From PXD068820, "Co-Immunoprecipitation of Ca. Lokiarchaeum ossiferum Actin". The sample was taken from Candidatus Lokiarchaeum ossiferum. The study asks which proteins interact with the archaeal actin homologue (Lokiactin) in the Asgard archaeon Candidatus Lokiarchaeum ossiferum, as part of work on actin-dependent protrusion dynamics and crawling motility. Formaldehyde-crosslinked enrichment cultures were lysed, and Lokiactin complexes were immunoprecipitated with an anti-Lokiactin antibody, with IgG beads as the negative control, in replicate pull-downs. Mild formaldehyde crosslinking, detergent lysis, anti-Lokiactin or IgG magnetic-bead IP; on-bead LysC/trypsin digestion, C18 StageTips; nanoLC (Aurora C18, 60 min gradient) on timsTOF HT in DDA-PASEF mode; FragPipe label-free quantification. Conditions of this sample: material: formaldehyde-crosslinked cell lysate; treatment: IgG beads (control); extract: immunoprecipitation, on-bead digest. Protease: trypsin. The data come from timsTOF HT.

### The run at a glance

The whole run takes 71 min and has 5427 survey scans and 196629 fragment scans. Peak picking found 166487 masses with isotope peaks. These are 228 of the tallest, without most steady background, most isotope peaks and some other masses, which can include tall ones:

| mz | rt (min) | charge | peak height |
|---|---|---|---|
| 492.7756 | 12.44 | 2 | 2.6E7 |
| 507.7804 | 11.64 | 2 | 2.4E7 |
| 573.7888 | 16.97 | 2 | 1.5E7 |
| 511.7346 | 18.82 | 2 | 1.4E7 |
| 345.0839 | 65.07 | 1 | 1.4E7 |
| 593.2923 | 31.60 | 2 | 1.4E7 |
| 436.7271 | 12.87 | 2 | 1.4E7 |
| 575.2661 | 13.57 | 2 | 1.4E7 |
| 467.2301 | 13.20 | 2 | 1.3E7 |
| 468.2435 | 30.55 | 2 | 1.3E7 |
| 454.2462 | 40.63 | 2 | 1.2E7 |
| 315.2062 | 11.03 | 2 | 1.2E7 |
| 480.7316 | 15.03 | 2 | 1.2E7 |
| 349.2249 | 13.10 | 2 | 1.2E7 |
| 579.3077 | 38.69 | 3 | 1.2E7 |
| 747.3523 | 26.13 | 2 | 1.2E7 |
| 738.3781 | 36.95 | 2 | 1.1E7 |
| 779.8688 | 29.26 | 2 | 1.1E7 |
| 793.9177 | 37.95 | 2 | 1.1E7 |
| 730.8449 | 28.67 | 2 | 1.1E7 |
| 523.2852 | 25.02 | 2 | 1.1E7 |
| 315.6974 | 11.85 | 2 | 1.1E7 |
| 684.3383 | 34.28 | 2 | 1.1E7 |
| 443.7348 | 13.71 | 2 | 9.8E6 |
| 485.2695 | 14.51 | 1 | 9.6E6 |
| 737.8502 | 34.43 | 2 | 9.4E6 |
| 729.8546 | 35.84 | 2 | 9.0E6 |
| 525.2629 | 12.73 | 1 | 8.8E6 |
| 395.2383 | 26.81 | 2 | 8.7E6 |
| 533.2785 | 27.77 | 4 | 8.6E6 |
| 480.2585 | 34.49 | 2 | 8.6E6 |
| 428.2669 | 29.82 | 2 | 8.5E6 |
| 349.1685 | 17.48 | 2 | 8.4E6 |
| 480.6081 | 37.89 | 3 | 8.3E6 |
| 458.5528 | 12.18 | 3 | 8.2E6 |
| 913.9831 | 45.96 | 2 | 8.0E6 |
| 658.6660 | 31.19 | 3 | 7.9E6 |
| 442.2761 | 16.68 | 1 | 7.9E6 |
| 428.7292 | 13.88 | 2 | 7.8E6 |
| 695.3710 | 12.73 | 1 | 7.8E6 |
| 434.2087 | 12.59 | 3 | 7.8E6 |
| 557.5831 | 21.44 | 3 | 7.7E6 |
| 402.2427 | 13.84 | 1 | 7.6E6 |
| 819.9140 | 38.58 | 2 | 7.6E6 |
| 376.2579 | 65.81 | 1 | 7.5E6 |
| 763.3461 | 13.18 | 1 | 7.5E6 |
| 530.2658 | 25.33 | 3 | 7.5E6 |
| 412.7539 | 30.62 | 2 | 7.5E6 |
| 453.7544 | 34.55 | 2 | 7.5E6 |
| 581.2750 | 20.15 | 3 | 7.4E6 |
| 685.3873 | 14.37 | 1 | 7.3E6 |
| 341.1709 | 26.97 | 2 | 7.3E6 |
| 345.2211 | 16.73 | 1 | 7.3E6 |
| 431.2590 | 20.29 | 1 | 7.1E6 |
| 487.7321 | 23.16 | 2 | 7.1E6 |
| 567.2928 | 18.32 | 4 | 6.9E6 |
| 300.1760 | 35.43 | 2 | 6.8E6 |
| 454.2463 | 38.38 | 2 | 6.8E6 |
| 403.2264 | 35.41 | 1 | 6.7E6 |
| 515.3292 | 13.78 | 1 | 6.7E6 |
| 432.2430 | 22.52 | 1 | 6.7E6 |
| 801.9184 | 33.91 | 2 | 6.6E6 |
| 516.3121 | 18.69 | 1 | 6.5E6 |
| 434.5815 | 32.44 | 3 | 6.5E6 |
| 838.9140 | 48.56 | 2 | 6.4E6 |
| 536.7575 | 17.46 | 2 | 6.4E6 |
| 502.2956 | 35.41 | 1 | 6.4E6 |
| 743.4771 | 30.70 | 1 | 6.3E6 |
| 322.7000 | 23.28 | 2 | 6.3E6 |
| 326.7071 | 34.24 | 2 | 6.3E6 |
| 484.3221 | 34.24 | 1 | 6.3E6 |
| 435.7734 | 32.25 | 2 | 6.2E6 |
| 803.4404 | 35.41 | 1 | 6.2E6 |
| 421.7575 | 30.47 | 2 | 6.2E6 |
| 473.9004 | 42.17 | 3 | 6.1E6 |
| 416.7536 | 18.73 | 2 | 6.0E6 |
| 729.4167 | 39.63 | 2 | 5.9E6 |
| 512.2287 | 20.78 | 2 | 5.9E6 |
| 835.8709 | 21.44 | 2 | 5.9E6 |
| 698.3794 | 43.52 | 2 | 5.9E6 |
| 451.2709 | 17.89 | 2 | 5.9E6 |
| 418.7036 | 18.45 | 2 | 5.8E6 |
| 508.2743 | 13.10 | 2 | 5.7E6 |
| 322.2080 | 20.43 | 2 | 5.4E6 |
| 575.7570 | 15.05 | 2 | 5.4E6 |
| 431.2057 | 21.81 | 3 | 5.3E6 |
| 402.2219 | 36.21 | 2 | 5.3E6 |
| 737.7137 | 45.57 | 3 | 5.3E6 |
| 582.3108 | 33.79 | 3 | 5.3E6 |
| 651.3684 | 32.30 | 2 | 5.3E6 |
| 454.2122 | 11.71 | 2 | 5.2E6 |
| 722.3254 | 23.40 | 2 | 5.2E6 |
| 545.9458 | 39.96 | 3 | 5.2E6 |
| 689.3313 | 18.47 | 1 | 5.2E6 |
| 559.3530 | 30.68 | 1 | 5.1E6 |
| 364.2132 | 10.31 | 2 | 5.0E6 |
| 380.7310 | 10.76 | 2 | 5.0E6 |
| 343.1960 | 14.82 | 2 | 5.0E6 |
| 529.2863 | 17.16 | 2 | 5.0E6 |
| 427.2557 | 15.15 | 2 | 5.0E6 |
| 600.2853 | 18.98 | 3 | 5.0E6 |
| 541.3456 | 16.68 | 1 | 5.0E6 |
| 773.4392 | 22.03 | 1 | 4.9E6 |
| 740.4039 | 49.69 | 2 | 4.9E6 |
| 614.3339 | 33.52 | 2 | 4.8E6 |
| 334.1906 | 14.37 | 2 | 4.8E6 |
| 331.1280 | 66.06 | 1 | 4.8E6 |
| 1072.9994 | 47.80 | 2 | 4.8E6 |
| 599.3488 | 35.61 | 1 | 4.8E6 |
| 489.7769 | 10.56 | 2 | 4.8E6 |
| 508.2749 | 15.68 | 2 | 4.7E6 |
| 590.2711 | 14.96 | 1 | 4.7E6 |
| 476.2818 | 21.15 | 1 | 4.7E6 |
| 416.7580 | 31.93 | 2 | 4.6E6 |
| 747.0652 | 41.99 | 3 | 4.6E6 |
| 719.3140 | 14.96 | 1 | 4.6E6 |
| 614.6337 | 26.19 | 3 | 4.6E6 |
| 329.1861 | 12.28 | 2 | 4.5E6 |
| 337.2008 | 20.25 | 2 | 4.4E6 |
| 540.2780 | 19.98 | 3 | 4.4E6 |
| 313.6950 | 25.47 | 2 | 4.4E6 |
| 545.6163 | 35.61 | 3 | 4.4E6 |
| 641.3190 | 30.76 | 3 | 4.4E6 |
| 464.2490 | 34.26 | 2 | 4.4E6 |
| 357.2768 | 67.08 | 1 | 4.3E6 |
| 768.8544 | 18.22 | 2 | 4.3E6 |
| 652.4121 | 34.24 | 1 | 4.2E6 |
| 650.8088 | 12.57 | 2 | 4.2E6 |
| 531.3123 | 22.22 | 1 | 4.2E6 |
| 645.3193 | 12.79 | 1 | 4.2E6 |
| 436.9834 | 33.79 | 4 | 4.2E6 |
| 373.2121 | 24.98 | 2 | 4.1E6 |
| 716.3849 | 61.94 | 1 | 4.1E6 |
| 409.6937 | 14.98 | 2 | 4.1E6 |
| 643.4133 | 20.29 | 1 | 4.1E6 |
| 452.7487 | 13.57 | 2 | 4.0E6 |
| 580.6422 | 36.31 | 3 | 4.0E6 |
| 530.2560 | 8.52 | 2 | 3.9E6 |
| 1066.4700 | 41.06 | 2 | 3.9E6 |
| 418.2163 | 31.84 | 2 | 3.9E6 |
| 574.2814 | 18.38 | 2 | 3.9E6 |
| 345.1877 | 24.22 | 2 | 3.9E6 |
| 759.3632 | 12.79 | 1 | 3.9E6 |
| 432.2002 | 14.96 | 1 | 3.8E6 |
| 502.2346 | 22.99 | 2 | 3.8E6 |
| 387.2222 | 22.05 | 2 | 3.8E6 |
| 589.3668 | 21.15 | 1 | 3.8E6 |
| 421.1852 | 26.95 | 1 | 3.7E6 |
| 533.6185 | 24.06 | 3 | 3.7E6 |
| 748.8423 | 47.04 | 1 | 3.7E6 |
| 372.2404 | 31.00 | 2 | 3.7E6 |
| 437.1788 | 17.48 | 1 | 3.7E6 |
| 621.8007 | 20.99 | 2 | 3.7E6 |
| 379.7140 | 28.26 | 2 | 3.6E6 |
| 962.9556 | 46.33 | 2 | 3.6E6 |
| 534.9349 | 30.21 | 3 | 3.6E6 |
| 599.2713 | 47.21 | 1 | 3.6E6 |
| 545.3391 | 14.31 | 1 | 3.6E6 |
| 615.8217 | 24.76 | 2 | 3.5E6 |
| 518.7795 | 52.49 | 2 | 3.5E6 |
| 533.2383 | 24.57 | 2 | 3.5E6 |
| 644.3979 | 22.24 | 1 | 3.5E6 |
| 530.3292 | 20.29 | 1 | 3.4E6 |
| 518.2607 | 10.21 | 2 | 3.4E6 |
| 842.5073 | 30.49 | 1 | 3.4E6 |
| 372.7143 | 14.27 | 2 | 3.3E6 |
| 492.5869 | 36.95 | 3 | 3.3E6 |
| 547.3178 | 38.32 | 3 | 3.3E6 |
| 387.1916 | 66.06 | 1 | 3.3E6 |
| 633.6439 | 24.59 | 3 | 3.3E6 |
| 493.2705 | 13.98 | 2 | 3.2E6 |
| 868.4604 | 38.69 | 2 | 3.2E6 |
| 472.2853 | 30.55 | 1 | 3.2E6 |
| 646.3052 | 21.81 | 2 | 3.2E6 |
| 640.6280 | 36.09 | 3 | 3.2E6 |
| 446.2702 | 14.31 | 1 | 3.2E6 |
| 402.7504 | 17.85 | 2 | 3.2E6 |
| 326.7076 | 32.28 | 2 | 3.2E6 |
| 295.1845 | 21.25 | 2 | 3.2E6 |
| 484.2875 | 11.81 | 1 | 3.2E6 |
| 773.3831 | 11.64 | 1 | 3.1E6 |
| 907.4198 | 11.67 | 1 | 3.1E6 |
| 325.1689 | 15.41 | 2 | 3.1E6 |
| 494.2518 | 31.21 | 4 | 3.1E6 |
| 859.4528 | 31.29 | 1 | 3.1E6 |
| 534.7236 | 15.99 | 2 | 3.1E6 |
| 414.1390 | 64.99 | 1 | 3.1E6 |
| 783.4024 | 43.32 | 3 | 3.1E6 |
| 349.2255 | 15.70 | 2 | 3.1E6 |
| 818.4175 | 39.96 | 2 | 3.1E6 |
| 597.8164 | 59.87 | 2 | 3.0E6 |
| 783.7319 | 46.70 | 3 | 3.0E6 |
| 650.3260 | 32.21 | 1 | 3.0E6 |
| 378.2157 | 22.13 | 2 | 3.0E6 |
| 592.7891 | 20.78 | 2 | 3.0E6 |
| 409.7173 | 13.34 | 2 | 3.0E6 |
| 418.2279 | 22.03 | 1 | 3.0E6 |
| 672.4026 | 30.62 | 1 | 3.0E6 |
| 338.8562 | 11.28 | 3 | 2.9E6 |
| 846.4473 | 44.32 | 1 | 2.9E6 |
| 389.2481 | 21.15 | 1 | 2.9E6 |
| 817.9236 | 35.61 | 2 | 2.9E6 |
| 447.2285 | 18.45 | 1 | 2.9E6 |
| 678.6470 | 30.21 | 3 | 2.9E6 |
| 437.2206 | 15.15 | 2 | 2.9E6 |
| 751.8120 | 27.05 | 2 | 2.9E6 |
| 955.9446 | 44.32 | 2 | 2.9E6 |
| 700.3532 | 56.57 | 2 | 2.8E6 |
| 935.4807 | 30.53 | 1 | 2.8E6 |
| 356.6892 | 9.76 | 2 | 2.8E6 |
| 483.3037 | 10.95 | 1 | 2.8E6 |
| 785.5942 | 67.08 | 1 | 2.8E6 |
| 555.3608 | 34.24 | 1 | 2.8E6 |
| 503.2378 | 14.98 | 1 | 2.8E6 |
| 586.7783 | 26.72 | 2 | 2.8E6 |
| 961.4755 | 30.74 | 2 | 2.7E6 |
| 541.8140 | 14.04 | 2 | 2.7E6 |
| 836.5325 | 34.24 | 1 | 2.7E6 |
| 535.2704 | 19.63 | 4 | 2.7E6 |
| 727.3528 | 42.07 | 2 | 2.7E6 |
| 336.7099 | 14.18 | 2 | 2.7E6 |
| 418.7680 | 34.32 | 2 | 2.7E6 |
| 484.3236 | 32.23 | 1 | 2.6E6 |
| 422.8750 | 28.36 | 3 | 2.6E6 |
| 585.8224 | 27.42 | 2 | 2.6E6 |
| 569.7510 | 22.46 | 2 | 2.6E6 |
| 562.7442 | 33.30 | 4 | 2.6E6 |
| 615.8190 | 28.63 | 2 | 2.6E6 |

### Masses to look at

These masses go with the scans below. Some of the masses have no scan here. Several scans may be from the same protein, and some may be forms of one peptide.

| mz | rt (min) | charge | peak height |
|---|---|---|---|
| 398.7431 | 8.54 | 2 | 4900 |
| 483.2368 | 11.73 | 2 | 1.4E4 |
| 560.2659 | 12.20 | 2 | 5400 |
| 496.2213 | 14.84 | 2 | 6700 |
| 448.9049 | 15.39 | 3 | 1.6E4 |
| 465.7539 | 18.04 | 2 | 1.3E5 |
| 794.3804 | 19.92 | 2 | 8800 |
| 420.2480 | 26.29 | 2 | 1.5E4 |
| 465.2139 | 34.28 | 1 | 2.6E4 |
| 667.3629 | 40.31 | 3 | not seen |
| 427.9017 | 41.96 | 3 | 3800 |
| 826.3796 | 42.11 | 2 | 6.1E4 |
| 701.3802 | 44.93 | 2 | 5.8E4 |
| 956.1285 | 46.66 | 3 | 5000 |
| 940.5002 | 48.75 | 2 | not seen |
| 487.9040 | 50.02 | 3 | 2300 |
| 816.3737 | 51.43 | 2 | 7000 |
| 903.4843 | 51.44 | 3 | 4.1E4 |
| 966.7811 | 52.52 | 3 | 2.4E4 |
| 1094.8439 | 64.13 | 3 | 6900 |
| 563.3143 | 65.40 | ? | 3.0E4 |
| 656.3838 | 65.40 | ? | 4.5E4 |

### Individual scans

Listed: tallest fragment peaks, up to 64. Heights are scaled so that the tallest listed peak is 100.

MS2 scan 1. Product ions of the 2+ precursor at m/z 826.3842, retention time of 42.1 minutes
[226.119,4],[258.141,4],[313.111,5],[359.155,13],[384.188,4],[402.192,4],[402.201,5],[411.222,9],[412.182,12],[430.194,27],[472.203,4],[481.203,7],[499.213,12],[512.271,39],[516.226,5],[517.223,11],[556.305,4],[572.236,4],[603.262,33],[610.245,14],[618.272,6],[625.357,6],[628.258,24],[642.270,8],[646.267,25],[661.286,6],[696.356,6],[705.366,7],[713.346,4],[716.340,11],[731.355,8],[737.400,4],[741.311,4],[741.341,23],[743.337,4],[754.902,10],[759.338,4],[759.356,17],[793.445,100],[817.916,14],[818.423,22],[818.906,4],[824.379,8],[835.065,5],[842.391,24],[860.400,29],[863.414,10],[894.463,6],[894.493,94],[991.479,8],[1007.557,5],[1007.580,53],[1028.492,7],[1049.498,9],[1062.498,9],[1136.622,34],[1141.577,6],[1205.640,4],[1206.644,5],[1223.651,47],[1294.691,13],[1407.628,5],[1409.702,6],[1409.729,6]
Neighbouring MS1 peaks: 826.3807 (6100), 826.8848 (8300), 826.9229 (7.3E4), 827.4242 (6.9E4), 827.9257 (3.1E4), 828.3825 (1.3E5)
Fragment matches: y5 (603.26); y6 +L (716.34); y7 +F (863.41); y8 +Q (991.48); y12 (1407.63); b6 (661.29); b9 +QFL (1049.50); b5-H2O (572.24)
Interpretation: MLSEEAQFLPDDEK 90%

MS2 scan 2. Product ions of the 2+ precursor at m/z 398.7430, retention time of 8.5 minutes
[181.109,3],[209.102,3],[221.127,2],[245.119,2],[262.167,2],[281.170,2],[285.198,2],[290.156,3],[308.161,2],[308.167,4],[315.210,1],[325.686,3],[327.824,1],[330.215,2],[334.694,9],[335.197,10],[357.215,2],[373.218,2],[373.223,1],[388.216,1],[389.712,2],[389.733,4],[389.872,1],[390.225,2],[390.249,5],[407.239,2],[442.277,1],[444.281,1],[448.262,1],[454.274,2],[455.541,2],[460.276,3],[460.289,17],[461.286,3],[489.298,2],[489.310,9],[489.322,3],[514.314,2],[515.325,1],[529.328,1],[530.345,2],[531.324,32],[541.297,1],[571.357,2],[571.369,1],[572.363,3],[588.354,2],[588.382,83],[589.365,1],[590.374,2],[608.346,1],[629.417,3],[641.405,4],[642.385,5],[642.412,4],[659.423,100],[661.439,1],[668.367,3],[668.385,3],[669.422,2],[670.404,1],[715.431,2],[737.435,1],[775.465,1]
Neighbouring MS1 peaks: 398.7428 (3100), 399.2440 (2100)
Fragment matches: y3 +SRK (390.25); y4 +V (489.31); y5 +V (588.38); y6 +A (659.42); y6++ (330.22); b2 +HA (209.10); b3 +V (308.17); b4 +V (407.24); b6++ +SR (325.69); y3-NH3 (373.22); y5-NH3 (571.36); y6-H2O (641.41); y6-NH3 (642.39); b3-H2O (290.16); a2 (181.11); precursor-H2O++ (389.73); precursor-NH3++ (390.23); int VVSR (442.28)
Interpretation: HAVVSRK 99%

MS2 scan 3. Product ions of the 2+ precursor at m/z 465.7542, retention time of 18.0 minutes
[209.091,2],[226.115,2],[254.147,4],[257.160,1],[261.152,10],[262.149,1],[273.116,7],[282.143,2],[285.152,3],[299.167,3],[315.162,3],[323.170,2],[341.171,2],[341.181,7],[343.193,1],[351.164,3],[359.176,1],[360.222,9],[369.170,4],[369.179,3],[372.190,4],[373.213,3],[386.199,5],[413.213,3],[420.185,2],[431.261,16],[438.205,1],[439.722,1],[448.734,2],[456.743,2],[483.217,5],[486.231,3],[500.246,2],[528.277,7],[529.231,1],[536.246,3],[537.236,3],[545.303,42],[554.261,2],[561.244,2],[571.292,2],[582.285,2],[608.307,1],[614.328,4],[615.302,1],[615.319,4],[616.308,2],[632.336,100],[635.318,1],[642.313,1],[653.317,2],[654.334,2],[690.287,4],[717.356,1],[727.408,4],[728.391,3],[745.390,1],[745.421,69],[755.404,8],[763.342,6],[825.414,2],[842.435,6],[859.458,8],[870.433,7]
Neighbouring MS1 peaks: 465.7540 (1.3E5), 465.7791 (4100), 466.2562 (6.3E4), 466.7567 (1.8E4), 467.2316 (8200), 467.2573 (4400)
Fragment matches: y2 +NK (261.15); y3 +V (360.22); y4 +A (431.26); y5 +N (545.30); y6 +S (632.34); y7 +L (745.42); y7++ (373.21); y8 +N (859.46); b3 +ANL (299.17); b4 +S (386.20); b5 +N (500.25); b6 +A (571.29); y3-NH3 (343.19); y5-NH3 (528.28); y6-H2O (614.33); y6-NH3 (615.30); y7-H2O (727.41); y7-NH3 (728.39); y8-NH3 (842.44); b3-NH3 (282.14); b4-NH3 (369.18); b5-NH3 (483.22); b6-NH3 (554.26); b7-NH3 (653.32); precursor-H2O++ (456.74); int SNA (273.12); int SNAV (372.19)
Interpretation: ANLSNAVNK 99%

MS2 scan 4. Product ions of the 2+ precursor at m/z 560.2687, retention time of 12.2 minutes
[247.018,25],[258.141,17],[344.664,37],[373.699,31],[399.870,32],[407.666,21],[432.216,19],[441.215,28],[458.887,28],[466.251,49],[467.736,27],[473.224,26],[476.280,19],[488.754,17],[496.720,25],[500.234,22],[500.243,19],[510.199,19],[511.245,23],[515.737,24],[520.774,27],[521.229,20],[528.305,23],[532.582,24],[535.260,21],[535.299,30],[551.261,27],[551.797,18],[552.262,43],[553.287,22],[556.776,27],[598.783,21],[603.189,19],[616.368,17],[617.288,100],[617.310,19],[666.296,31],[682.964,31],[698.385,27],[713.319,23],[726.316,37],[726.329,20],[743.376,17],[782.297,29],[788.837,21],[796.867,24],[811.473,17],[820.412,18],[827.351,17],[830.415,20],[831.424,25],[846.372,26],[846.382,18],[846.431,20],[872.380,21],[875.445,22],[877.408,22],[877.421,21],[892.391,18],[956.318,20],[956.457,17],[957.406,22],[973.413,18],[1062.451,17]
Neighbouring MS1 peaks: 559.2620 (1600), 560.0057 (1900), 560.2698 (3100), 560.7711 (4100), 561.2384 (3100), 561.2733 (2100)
Fragment matches: y4 (535.26); y5 +M (666.30); b8 (973.41); y7-H2O (872.38); precursor-H2O++ (551.26)
Interpretation: KTSHMDC(cam)IK 35%

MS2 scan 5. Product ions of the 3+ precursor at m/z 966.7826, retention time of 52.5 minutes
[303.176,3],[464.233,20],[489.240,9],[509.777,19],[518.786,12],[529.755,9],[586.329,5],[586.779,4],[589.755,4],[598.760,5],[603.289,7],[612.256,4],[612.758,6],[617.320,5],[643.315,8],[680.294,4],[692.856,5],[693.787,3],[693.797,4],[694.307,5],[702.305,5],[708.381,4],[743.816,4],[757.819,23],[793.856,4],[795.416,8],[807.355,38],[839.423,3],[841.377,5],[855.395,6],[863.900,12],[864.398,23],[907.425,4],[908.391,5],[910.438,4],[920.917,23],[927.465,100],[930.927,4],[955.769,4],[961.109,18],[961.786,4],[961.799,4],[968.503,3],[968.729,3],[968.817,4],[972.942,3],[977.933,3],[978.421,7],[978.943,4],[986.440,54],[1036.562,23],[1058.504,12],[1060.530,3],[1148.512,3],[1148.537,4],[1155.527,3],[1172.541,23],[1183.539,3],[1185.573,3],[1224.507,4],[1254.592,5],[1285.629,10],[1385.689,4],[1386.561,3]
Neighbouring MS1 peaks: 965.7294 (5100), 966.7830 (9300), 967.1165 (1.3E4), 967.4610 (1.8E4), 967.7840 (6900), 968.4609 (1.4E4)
Fragment matches: -
Interpretation: unassigned

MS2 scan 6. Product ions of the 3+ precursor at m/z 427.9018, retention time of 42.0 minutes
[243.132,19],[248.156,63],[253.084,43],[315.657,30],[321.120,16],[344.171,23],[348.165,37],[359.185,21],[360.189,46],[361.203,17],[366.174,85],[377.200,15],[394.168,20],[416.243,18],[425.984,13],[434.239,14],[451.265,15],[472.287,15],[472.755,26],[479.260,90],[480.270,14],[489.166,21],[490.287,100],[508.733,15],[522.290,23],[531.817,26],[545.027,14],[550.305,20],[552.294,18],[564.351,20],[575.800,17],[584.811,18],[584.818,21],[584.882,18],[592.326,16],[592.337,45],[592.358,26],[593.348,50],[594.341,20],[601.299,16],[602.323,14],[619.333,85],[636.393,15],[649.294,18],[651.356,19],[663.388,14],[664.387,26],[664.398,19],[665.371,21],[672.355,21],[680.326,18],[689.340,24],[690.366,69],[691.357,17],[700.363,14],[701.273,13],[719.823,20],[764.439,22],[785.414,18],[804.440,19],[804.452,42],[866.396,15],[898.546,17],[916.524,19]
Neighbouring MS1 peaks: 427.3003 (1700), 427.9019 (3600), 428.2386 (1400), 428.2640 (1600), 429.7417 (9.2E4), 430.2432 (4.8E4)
Fragment matches: y2 +TK (248.16); y3 +E (377.20); y4 +L (490.29); y5 +E (619.33); y6 +A (690.37); y8 +LL (916.52); y10++ +DH (584.81); b3 +LDH (366.17); b4 +L (479.26); b5 +L (592.34); b6 +A (663.39); y3-H2O (359.19); y6-H2O (672.36); y10-H2O++ (575.80); b3-H2O (348.17); a4 (451.27); a5 (564.35)
Interpretation: LDHLLAELETK 99%

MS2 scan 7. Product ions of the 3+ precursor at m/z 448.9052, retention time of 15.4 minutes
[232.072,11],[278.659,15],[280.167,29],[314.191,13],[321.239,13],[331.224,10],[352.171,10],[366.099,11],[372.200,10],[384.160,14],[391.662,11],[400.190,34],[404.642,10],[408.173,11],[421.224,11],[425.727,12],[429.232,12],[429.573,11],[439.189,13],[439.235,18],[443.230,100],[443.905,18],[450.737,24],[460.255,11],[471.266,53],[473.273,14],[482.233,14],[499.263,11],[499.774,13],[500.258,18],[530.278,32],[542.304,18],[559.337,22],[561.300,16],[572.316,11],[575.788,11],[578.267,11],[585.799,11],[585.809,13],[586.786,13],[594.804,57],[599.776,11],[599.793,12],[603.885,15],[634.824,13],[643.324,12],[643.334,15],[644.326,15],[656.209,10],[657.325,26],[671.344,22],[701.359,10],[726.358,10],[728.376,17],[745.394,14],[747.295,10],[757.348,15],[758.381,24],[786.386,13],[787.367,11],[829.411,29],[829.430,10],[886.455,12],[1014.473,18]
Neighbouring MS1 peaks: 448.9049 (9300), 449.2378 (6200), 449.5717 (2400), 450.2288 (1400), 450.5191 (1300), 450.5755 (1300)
Fragment matches: y2 +RR (331.22); y3 +E (460.26); y4 +V (559.34); y4++ (280.17); y6 +GE (745.39); y9++ +NVT (530.28); y10++ +E (594.80); b3 +REN (400.19); b4 +V (499.26); b6 +TG (657.33); b7 +E (786.39); b8++ +V (443.23); b9 +E (1014.47); b10++ +R (585.80); y2-NH3 (314.19); y4-NH3 (542.30); y5-NH3 (671.34); y6-NH3 (728.38); y7-NH3 (829.41); b4-NH3 (482.23); a3 (372.20); a4 (471.27); a7 (758.38)
Interpretation: RENVTGEVERR 99%

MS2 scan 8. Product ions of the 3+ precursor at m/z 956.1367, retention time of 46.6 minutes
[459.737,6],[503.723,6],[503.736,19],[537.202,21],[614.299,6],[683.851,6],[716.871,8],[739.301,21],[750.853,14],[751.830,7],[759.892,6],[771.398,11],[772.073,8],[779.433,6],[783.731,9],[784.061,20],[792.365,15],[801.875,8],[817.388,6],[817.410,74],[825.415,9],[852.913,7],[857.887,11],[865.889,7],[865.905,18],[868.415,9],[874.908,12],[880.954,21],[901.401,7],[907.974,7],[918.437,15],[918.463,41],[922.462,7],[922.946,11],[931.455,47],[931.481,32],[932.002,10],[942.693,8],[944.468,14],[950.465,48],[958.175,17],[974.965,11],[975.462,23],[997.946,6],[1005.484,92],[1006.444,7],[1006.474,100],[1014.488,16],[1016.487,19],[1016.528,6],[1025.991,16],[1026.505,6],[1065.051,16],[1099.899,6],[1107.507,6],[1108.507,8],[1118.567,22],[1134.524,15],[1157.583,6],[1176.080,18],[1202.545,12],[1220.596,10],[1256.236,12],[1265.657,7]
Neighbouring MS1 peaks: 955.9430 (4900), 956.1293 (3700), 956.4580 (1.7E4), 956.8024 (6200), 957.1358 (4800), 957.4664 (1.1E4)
Fragment matches: y7 (817.41); y8 +T (918.46); y8++ (459.74); y9 +S (1005.48); y10 +I (1118.57); y11 +F (1265.66); y12++ +T (683.85); b7 (901.40); b8 +L (1014.49); b11++ +GGV (614.30); b14++ +SDA (750.85); b16++ +TF (874.91); b17++ +I (931.46); b18++ +S (974.97); y18-NH3++ (918.44); b15-H2O++ (792.37); b16-H2O++ (865.91); b17-H2O++ (922.46); b17-NH3++ (922.95); b19-H2O++ (1016.49); precursor-NH3+++ (950.47); b18++ iso1 (975.46)
Interpretation: MHYVQNQLGGVSDATFISTPDETISR 90%

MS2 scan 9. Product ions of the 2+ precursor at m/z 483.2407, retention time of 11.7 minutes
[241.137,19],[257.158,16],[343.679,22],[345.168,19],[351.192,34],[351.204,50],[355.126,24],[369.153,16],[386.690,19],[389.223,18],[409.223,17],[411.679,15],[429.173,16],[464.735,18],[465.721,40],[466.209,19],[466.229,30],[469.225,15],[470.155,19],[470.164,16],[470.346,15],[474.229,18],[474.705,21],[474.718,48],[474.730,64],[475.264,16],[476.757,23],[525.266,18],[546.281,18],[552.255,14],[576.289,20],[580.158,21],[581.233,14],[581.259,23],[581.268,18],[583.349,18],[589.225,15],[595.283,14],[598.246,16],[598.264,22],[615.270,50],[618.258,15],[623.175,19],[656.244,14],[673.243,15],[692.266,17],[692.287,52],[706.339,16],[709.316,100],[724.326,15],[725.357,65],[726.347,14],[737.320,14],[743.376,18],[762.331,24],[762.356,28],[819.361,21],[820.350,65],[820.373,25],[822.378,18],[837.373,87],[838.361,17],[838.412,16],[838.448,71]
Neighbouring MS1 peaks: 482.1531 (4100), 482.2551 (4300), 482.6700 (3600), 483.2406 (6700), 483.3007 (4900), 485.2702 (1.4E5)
Fragment matches: y3 +FGK (351.20); y4 +D (466.23); y5 +D (581.26); y6 +Q (709.32); y7 +Q (837.37); b2 +KQ (257.16); b5 +QDD (615.27); b6 +F (762.33); b7 +G (819.36); y6-NH3 (692.29); y7-NH3 (820.35); b5-NH3 (598.25); precursor-H2O++ (474.23); precursor-NH3++ (474.73)
Interpretation: KQQDDFGK 99%

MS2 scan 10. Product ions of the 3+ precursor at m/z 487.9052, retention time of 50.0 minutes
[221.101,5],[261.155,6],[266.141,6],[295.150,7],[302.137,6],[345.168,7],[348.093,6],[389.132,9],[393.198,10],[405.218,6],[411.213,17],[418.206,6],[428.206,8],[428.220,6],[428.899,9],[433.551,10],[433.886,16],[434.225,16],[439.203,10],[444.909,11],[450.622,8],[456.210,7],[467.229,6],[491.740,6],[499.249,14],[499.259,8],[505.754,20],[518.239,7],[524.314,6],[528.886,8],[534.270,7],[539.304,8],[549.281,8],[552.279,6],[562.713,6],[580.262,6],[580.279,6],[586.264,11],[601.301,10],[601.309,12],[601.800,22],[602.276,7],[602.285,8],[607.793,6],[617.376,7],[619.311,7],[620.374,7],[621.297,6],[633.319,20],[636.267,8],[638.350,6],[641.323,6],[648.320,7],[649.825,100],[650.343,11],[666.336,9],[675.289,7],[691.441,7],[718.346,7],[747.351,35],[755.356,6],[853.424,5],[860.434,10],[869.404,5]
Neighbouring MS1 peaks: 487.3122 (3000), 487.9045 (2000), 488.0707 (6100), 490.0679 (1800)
Fragment matches: y2 +NK (261.16); y4 +WW (633.32); y5 +N (747.35); y6 +I (860.43); y7++ +H (499.25); y9++ +GF (601.30); y10++ +P (649.83); y10+++ (433.55); b5 (602.28); y10-NH3++ (641.32); int PGFHIN (666.34); y10+++ iso1 (433.89)
Interpretation: YPGFHINWWNK 99%

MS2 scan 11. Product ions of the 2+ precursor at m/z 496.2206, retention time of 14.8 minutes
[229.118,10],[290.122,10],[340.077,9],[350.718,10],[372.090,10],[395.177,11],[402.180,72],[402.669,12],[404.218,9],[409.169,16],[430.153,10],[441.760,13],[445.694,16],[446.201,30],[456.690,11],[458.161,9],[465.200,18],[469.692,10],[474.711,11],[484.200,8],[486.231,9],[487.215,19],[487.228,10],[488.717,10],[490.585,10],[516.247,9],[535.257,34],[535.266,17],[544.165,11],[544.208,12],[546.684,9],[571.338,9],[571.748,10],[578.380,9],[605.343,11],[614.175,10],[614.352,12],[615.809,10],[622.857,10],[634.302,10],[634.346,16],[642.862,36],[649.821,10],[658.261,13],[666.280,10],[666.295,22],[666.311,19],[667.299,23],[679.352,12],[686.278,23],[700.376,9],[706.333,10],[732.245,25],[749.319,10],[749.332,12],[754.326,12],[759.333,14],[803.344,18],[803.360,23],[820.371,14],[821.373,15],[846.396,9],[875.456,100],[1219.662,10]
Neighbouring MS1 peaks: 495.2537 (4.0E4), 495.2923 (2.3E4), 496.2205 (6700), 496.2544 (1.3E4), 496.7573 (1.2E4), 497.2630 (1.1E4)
Fragment matches: y4 (535.26); y5 +M (666.30); y6 +H (803.36); y6++ (402.18); y7++ +S (445.69); b6 (732.25); precursor-H2O++ (487.22); int HMDC(cam) (544.17)
Interpretation: TSHMDC(cam)IK 98%

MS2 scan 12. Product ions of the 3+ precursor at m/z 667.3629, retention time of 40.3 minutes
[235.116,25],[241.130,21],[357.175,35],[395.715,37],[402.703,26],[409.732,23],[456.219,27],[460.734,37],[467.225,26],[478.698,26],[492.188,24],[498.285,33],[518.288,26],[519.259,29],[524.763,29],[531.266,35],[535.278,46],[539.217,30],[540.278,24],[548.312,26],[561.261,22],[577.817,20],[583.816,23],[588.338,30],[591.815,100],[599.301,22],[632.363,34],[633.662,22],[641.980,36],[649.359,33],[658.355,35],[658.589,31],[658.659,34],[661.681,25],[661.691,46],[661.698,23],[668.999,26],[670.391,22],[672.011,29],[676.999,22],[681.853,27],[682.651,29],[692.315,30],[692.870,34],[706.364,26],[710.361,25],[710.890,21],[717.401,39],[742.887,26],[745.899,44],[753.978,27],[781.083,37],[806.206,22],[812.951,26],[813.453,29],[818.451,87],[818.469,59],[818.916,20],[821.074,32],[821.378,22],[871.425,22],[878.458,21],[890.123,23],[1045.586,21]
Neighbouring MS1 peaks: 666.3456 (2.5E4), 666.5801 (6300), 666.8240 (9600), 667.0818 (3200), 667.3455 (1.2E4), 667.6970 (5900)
Fragment matches: y6 (717.40); y7 +T (818.45); y7++ (409.73); y9 +NI (1045.59); b9++ (535.28); b10++ +I (591.82); b12++ +TQ (706.36); y12-NH3++ (692.87); precursor-NH3+++ (661.69); int VEQ (357.18)
Interpretation: REQGKVEQNITQLVMAR 90%

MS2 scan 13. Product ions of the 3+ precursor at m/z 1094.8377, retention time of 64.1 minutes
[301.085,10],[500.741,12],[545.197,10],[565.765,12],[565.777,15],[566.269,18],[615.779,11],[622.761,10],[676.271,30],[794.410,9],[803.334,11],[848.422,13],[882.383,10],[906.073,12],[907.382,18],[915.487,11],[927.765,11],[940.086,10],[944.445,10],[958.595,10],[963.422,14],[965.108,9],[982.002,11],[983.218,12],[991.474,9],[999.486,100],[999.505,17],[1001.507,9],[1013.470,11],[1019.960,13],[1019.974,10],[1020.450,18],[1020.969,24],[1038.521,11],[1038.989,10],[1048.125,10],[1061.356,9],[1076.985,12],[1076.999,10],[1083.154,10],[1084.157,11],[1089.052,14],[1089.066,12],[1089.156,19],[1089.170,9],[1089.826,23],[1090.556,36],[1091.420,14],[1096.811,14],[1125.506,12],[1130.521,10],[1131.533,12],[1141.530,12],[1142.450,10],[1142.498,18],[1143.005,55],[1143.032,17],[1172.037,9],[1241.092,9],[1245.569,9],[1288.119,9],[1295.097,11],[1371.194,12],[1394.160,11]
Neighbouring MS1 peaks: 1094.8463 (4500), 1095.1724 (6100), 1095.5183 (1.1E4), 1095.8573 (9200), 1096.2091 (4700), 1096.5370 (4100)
Fragment matches: y9 (1130.52); y9++ (565.77); y10 +N(deam) (1245.57); b19++ (1077.00); b20-H2O++ (1141.53); precursor-NH3+++ (1089.17); y9 iso1 (1131.53)
Interpretation: ILNKQQDDFGKSVTDC(cam)TSN(deam)FC(cam)LFQSNSK 25%; else ILN(deam)KQQDDFGKSVTDC(cam)TSNFC(cam)LFQSNSK 20%; else ILNKQ(deam)QDDFGKSVTDC(cam)TSNFC(cam)LFQSNSK 5%

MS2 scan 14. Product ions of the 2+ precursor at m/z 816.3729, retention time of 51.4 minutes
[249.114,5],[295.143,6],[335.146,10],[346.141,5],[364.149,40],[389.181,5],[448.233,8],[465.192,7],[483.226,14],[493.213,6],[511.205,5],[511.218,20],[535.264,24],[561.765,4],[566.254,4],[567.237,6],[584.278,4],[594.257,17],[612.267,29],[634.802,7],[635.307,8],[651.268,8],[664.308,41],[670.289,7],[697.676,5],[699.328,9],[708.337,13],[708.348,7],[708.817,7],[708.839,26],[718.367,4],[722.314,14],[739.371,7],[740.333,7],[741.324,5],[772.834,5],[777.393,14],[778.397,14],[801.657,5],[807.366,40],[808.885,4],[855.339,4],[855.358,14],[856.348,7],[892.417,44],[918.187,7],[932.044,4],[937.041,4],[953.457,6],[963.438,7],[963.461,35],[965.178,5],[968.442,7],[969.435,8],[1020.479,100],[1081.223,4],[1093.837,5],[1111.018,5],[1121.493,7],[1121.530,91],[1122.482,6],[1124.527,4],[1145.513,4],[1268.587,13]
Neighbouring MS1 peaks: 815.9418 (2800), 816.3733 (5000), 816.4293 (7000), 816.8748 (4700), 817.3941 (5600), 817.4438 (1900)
Fragment matches: y2 +C(cam)R (335.15); y3 +L (448.23); y4 +S (535.26); y5 +E (664.31); y6 +I (777.39); y7 +D (892.42); y8 +A (963.46); y9 +G (1020.48); y10 +T (1121.53); y11 +F (1268.59); y11++ (634.80); y12++ +F (708.34); b3 +TDF (364.15); b4 +F (511.22); b5 +T (612.27); b7 +GA (740.33); b8 +D (855.36); b9 +I (968.44); y12-H2O++ (699.33); b3-H2O (346.14); b4-H2O (493.21); b5-H2O (594.26); b6-H2O (651.27); b7-H2O (722.31); a4 (483.23); precursor-H2O++ (807.37); int FF (295.14); y11++ iso1 (635.31)
Interpretation: TDFFTGADIESLC(cam)R 99%

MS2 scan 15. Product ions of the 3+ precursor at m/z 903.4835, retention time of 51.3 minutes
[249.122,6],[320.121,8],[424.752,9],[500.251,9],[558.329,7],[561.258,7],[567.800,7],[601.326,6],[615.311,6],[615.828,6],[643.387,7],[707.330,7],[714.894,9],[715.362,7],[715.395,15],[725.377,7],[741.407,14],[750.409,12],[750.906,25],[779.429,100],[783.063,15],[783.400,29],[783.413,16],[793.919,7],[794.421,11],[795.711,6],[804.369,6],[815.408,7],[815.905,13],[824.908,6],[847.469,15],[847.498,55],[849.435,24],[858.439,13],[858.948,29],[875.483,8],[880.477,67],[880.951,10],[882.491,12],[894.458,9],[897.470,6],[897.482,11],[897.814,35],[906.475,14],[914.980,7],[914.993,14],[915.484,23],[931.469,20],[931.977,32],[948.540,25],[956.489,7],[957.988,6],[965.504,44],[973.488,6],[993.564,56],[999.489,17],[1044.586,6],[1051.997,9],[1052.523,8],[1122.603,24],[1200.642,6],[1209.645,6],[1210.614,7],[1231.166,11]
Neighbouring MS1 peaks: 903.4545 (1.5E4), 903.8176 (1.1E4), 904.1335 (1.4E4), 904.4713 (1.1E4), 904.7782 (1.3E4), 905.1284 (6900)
Fragment matches: -
Interpretation: no confident match

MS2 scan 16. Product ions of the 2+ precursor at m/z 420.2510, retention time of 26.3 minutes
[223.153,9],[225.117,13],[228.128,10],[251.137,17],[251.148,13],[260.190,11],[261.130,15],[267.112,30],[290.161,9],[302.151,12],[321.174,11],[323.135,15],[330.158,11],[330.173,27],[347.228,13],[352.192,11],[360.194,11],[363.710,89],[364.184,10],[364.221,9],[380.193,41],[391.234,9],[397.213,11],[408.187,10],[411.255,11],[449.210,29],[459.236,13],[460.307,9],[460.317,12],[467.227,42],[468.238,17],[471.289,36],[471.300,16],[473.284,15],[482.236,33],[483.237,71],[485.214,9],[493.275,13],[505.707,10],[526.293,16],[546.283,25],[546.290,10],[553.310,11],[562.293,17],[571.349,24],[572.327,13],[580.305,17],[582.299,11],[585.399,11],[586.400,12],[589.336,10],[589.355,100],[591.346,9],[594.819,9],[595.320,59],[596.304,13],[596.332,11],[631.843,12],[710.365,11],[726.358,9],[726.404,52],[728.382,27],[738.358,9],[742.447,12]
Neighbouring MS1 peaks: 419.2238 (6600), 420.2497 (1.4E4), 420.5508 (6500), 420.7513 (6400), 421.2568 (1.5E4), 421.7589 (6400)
Fragment matches: y3 +SLK (347.23); y4 +L (460.32); y5 +E (589.36); y6 +H (726.40); y6++ (363.71); b2 +LH (251.15); b3 +E (380.19); b4 +L (493.28); b5 +S (580.31); y5-H2O (571.35); y5-NH3 (572.33); b5-H2O (562.29); a2 (223.15); a3 (352.19); precursor-H2O++ (411.26)
Interpretation: LHELSLK 95%

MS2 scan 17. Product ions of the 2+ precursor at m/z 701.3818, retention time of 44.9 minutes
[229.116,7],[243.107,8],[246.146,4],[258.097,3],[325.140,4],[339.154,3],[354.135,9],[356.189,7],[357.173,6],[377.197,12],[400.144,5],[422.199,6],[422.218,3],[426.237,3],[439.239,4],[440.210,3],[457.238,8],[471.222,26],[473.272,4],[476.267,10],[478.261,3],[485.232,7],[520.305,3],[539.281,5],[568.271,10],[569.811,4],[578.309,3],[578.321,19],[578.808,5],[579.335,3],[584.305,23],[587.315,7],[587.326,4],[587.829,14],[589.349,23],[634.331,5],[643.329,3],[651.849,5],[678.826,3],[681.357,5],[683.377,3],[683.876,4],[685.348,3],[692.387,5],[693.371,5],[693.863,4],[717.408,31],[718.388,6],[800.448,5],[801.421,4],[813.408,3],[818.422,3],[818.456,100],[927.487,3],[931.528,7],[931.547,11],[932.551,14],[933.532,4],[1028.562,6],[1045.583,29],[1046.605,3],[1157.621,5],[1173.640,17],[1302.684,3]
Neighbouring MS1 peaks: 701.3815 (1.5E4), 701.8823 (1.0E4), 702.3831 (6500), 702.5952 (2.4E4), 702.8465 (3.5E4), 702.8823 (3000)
Compared with scan 12, this peptide measures about 598.32 Da lighter. Shared peaks include that scan's y6, y7 and y9.
Fragment matches: y3 +MAR (377.20); y4 +V (476.27); y5 +L (589.35); y6 +Q (717.41); y7 +T (818.46); y8 +I (931.55); y9 +N (1045.58); y10 +Q (1173.64); y10++ (587.33); y11 +E (1302.68); y11++ (651.85); b2 +VE (229.12); b3 +Q (357.17); b4 +N (471.22); b5 +I (584.31); b6 +T (685.35); b7 +Q (813.41); y7-H2O (800.45); y7-NH3 (801.42); y9-NH3 (1028.56); y10-H2O++ (578.32); y10-NH3++ (578.81); y11-NH3++ (643.33); int QN (243.11); int QNIT (457.24); int EQNI (485.23)
Interpretation: VEQNITQLVMAR 99%

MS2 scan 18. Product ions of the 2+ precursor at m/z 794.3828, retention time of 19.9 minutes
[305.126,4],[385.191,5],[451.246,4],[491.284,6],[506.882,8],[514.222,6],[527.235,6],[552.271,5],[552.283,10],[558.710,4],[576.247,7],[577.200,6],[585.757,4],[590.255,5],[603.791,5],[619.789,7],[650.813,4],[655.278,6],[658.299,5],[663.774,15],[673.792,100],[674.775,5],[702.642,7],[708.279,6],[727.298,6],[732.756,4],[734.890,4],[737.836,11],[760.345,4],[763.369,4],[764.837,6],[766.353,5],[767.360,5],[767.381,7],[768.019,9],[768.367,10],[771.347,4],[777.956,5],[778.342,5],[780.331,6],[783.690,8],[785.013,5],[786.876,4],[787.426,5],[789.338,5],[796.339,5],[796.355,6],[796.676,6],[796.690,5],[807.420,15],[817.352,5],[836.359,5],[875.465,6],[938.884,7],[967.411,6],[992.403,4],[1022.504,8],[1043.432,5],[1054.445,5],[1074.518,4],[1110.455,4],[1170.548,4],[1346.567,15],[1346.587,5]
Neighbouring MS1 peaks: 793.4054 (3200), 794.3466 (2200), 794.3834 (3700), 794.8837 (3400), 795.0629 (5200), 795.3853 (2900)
Fragment matches: -
Interpretation: not identified

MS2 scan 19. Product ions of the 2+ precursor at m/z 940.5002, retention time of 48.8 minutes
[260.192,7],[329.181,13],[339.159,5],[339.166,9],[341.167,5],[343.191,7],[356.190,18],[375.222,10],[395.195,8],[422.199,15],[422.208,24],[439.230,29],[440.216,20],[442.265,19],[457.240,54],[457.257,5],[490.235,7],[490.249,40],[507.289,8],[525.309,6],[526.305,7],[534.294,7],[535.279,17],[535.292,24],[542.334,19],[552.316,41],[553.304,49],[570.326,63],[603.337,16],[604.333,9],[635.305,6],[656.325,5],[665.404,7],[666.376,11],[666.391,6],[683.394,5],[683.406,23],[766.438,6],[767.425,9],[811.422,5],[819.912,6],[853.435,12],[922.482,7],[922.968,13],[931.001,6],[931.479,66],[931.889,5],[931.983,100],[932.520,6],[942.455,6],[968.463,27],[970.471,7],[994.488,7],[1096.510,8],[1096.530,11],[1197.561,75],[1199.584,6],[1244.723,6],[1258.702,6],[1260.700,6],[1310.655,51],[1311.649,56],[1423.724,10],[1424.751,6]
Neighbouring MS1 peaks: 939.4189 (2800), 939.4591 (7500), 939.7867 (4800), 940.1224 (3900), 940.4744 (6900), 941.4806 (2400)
Fragment matches: y2 +IK (260.19); y3 +D (375.22); y4 +D (490.25); y5 +I (603.34); y7 +SY (853.44); y8 +D (968.46); y9 +Q (1096.51); y10 +T (1197.56); y11 +I (1310.66); y12 +I (1423.72); y14++ +NT (819.91); b3 +QIN (356.19); b4 +T (457.24); b5 +I (570.33); b6 +I (683.41); b3-NH3 (339.17); b4-H2O (439.23); b4-NH3 (440.22); b5-H2O (552.32); b5-NH3 (553.30); b6-H2O (665.40); b6-NH3 (666.38); b7-H2O (766.44); b7-NH3 (767.43); precursor-H2O++ (931.48); precursor-NH3++ (931.98); int INT (329.18); int INTI (442.27); y11 iso1 (1311.65)
Interpretation: QINTIITQDSYIDDIK 90%

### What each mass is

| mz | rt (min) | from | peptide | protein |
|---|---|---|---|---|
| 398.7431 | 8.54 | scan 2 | HAVVSRK | TF of Bos taurus, a contaminant |
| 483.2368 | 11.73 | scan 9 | KQQDDFGK | TF of Bos taurus, a contaminant |
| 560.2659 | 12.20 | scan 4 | KTSHMDC(cam)IK (only a guess) | TF of Bos taurus, a contaminant, if the peptide is right |
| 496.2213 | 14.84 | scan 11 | TSHMDC(cam)IK | TF of Bos taurus, a contaminant |
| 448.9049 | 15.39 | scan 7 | RENVTGEVERR | VCP-like ATPase (A0ABY6HW16) |
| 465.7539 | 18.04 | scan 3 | ANLSNAVNK | Crotonobetainyl-CoA reductase (A0ABY6HN16) |
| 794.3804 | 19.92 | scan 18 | not assigned | - |
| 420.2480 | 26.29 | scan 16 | LHELSLK | VCP-like ATPase (A0ABY6HW16) |
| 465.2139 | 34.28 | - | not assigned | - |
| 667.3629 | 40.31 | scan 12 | REQGKVEQNITQLVMAR | Crotonobetainyl-CoA reductase (A0ABY6HN16) |
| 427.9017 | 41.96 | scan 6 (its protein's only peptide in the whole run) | LDHLLAELETK | Xaa-Pro dipeptidase (A0ABY6HX30) (rests on one peptide) |
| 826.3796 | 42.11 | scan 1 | MLSEEAQFLPDDEK | Crotonobetainyl-CoA reductase (A0ABY6HN16) |
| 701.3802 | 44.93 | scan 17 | VEQNITQLVMAR | Crotonobetainyl-CoA reductase (A0ABY6HN16) |
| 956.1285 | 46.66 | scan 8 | MHYVQNQLGGVSDATFISTPDETISR | Uncharacterized protein (A0ABY6HQJ0) |
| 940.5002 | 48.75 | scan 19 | QINTIITQDSYIDDIK | Uncharacterized protein (A0ABY6HQJ0) |
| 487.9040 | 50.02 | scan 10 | YPGFHINWWNK | Methyltransferase type 11 domain-containing protein (A0ABY6HX13) |
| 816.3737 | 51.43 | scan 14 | TDFFTGADIESLC(cam)R | VCP-like ATPase (A0ABY6HW16) |
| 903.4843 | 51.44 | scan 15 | not assigned | - |
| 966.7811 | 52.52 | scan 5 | not assigned | - |
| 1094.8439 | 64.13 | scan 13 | ILNKQQDDFGKSVTDC(cam)TSN(deam)FC(cam)LFQSNSK (only a guess) | TF of Bos taurus, a contaminant, if the peptide is right |
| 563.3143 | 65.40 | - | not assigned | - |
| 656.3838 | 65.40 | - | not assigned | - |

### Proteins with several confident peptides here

- Scans 1, 3, 12 and 17: 4 peptides of Crotonobetainyl-CoA reductase (NEF87_001191, A0ABY6HN16). These scans cover residues 450-466 and 470-492 of its 530 residues.
- Scans 2, 9 and 11: 3 peptides of Serotransferrin (TF, Q29443, Bos taurus), a common contaminant. These scans cover residues 61-68, 611-617 and 629-636 of its 704 residues. Scans 4 and 13 may belong here too.
- Scans 7, 14 and 16: 3 peptides of VCP-like ATPase (NEF87_004010, A0ABY6HW16). These scans cover residues 303-313 and 661-681 of its 746 residues.
- Scans 8 and 19: 2 peptides of Uncharacterized protein (NEF87_002058, A0ABY6HQJ0). These scans cover residues 44-69 and 122-137 of its 405 residues.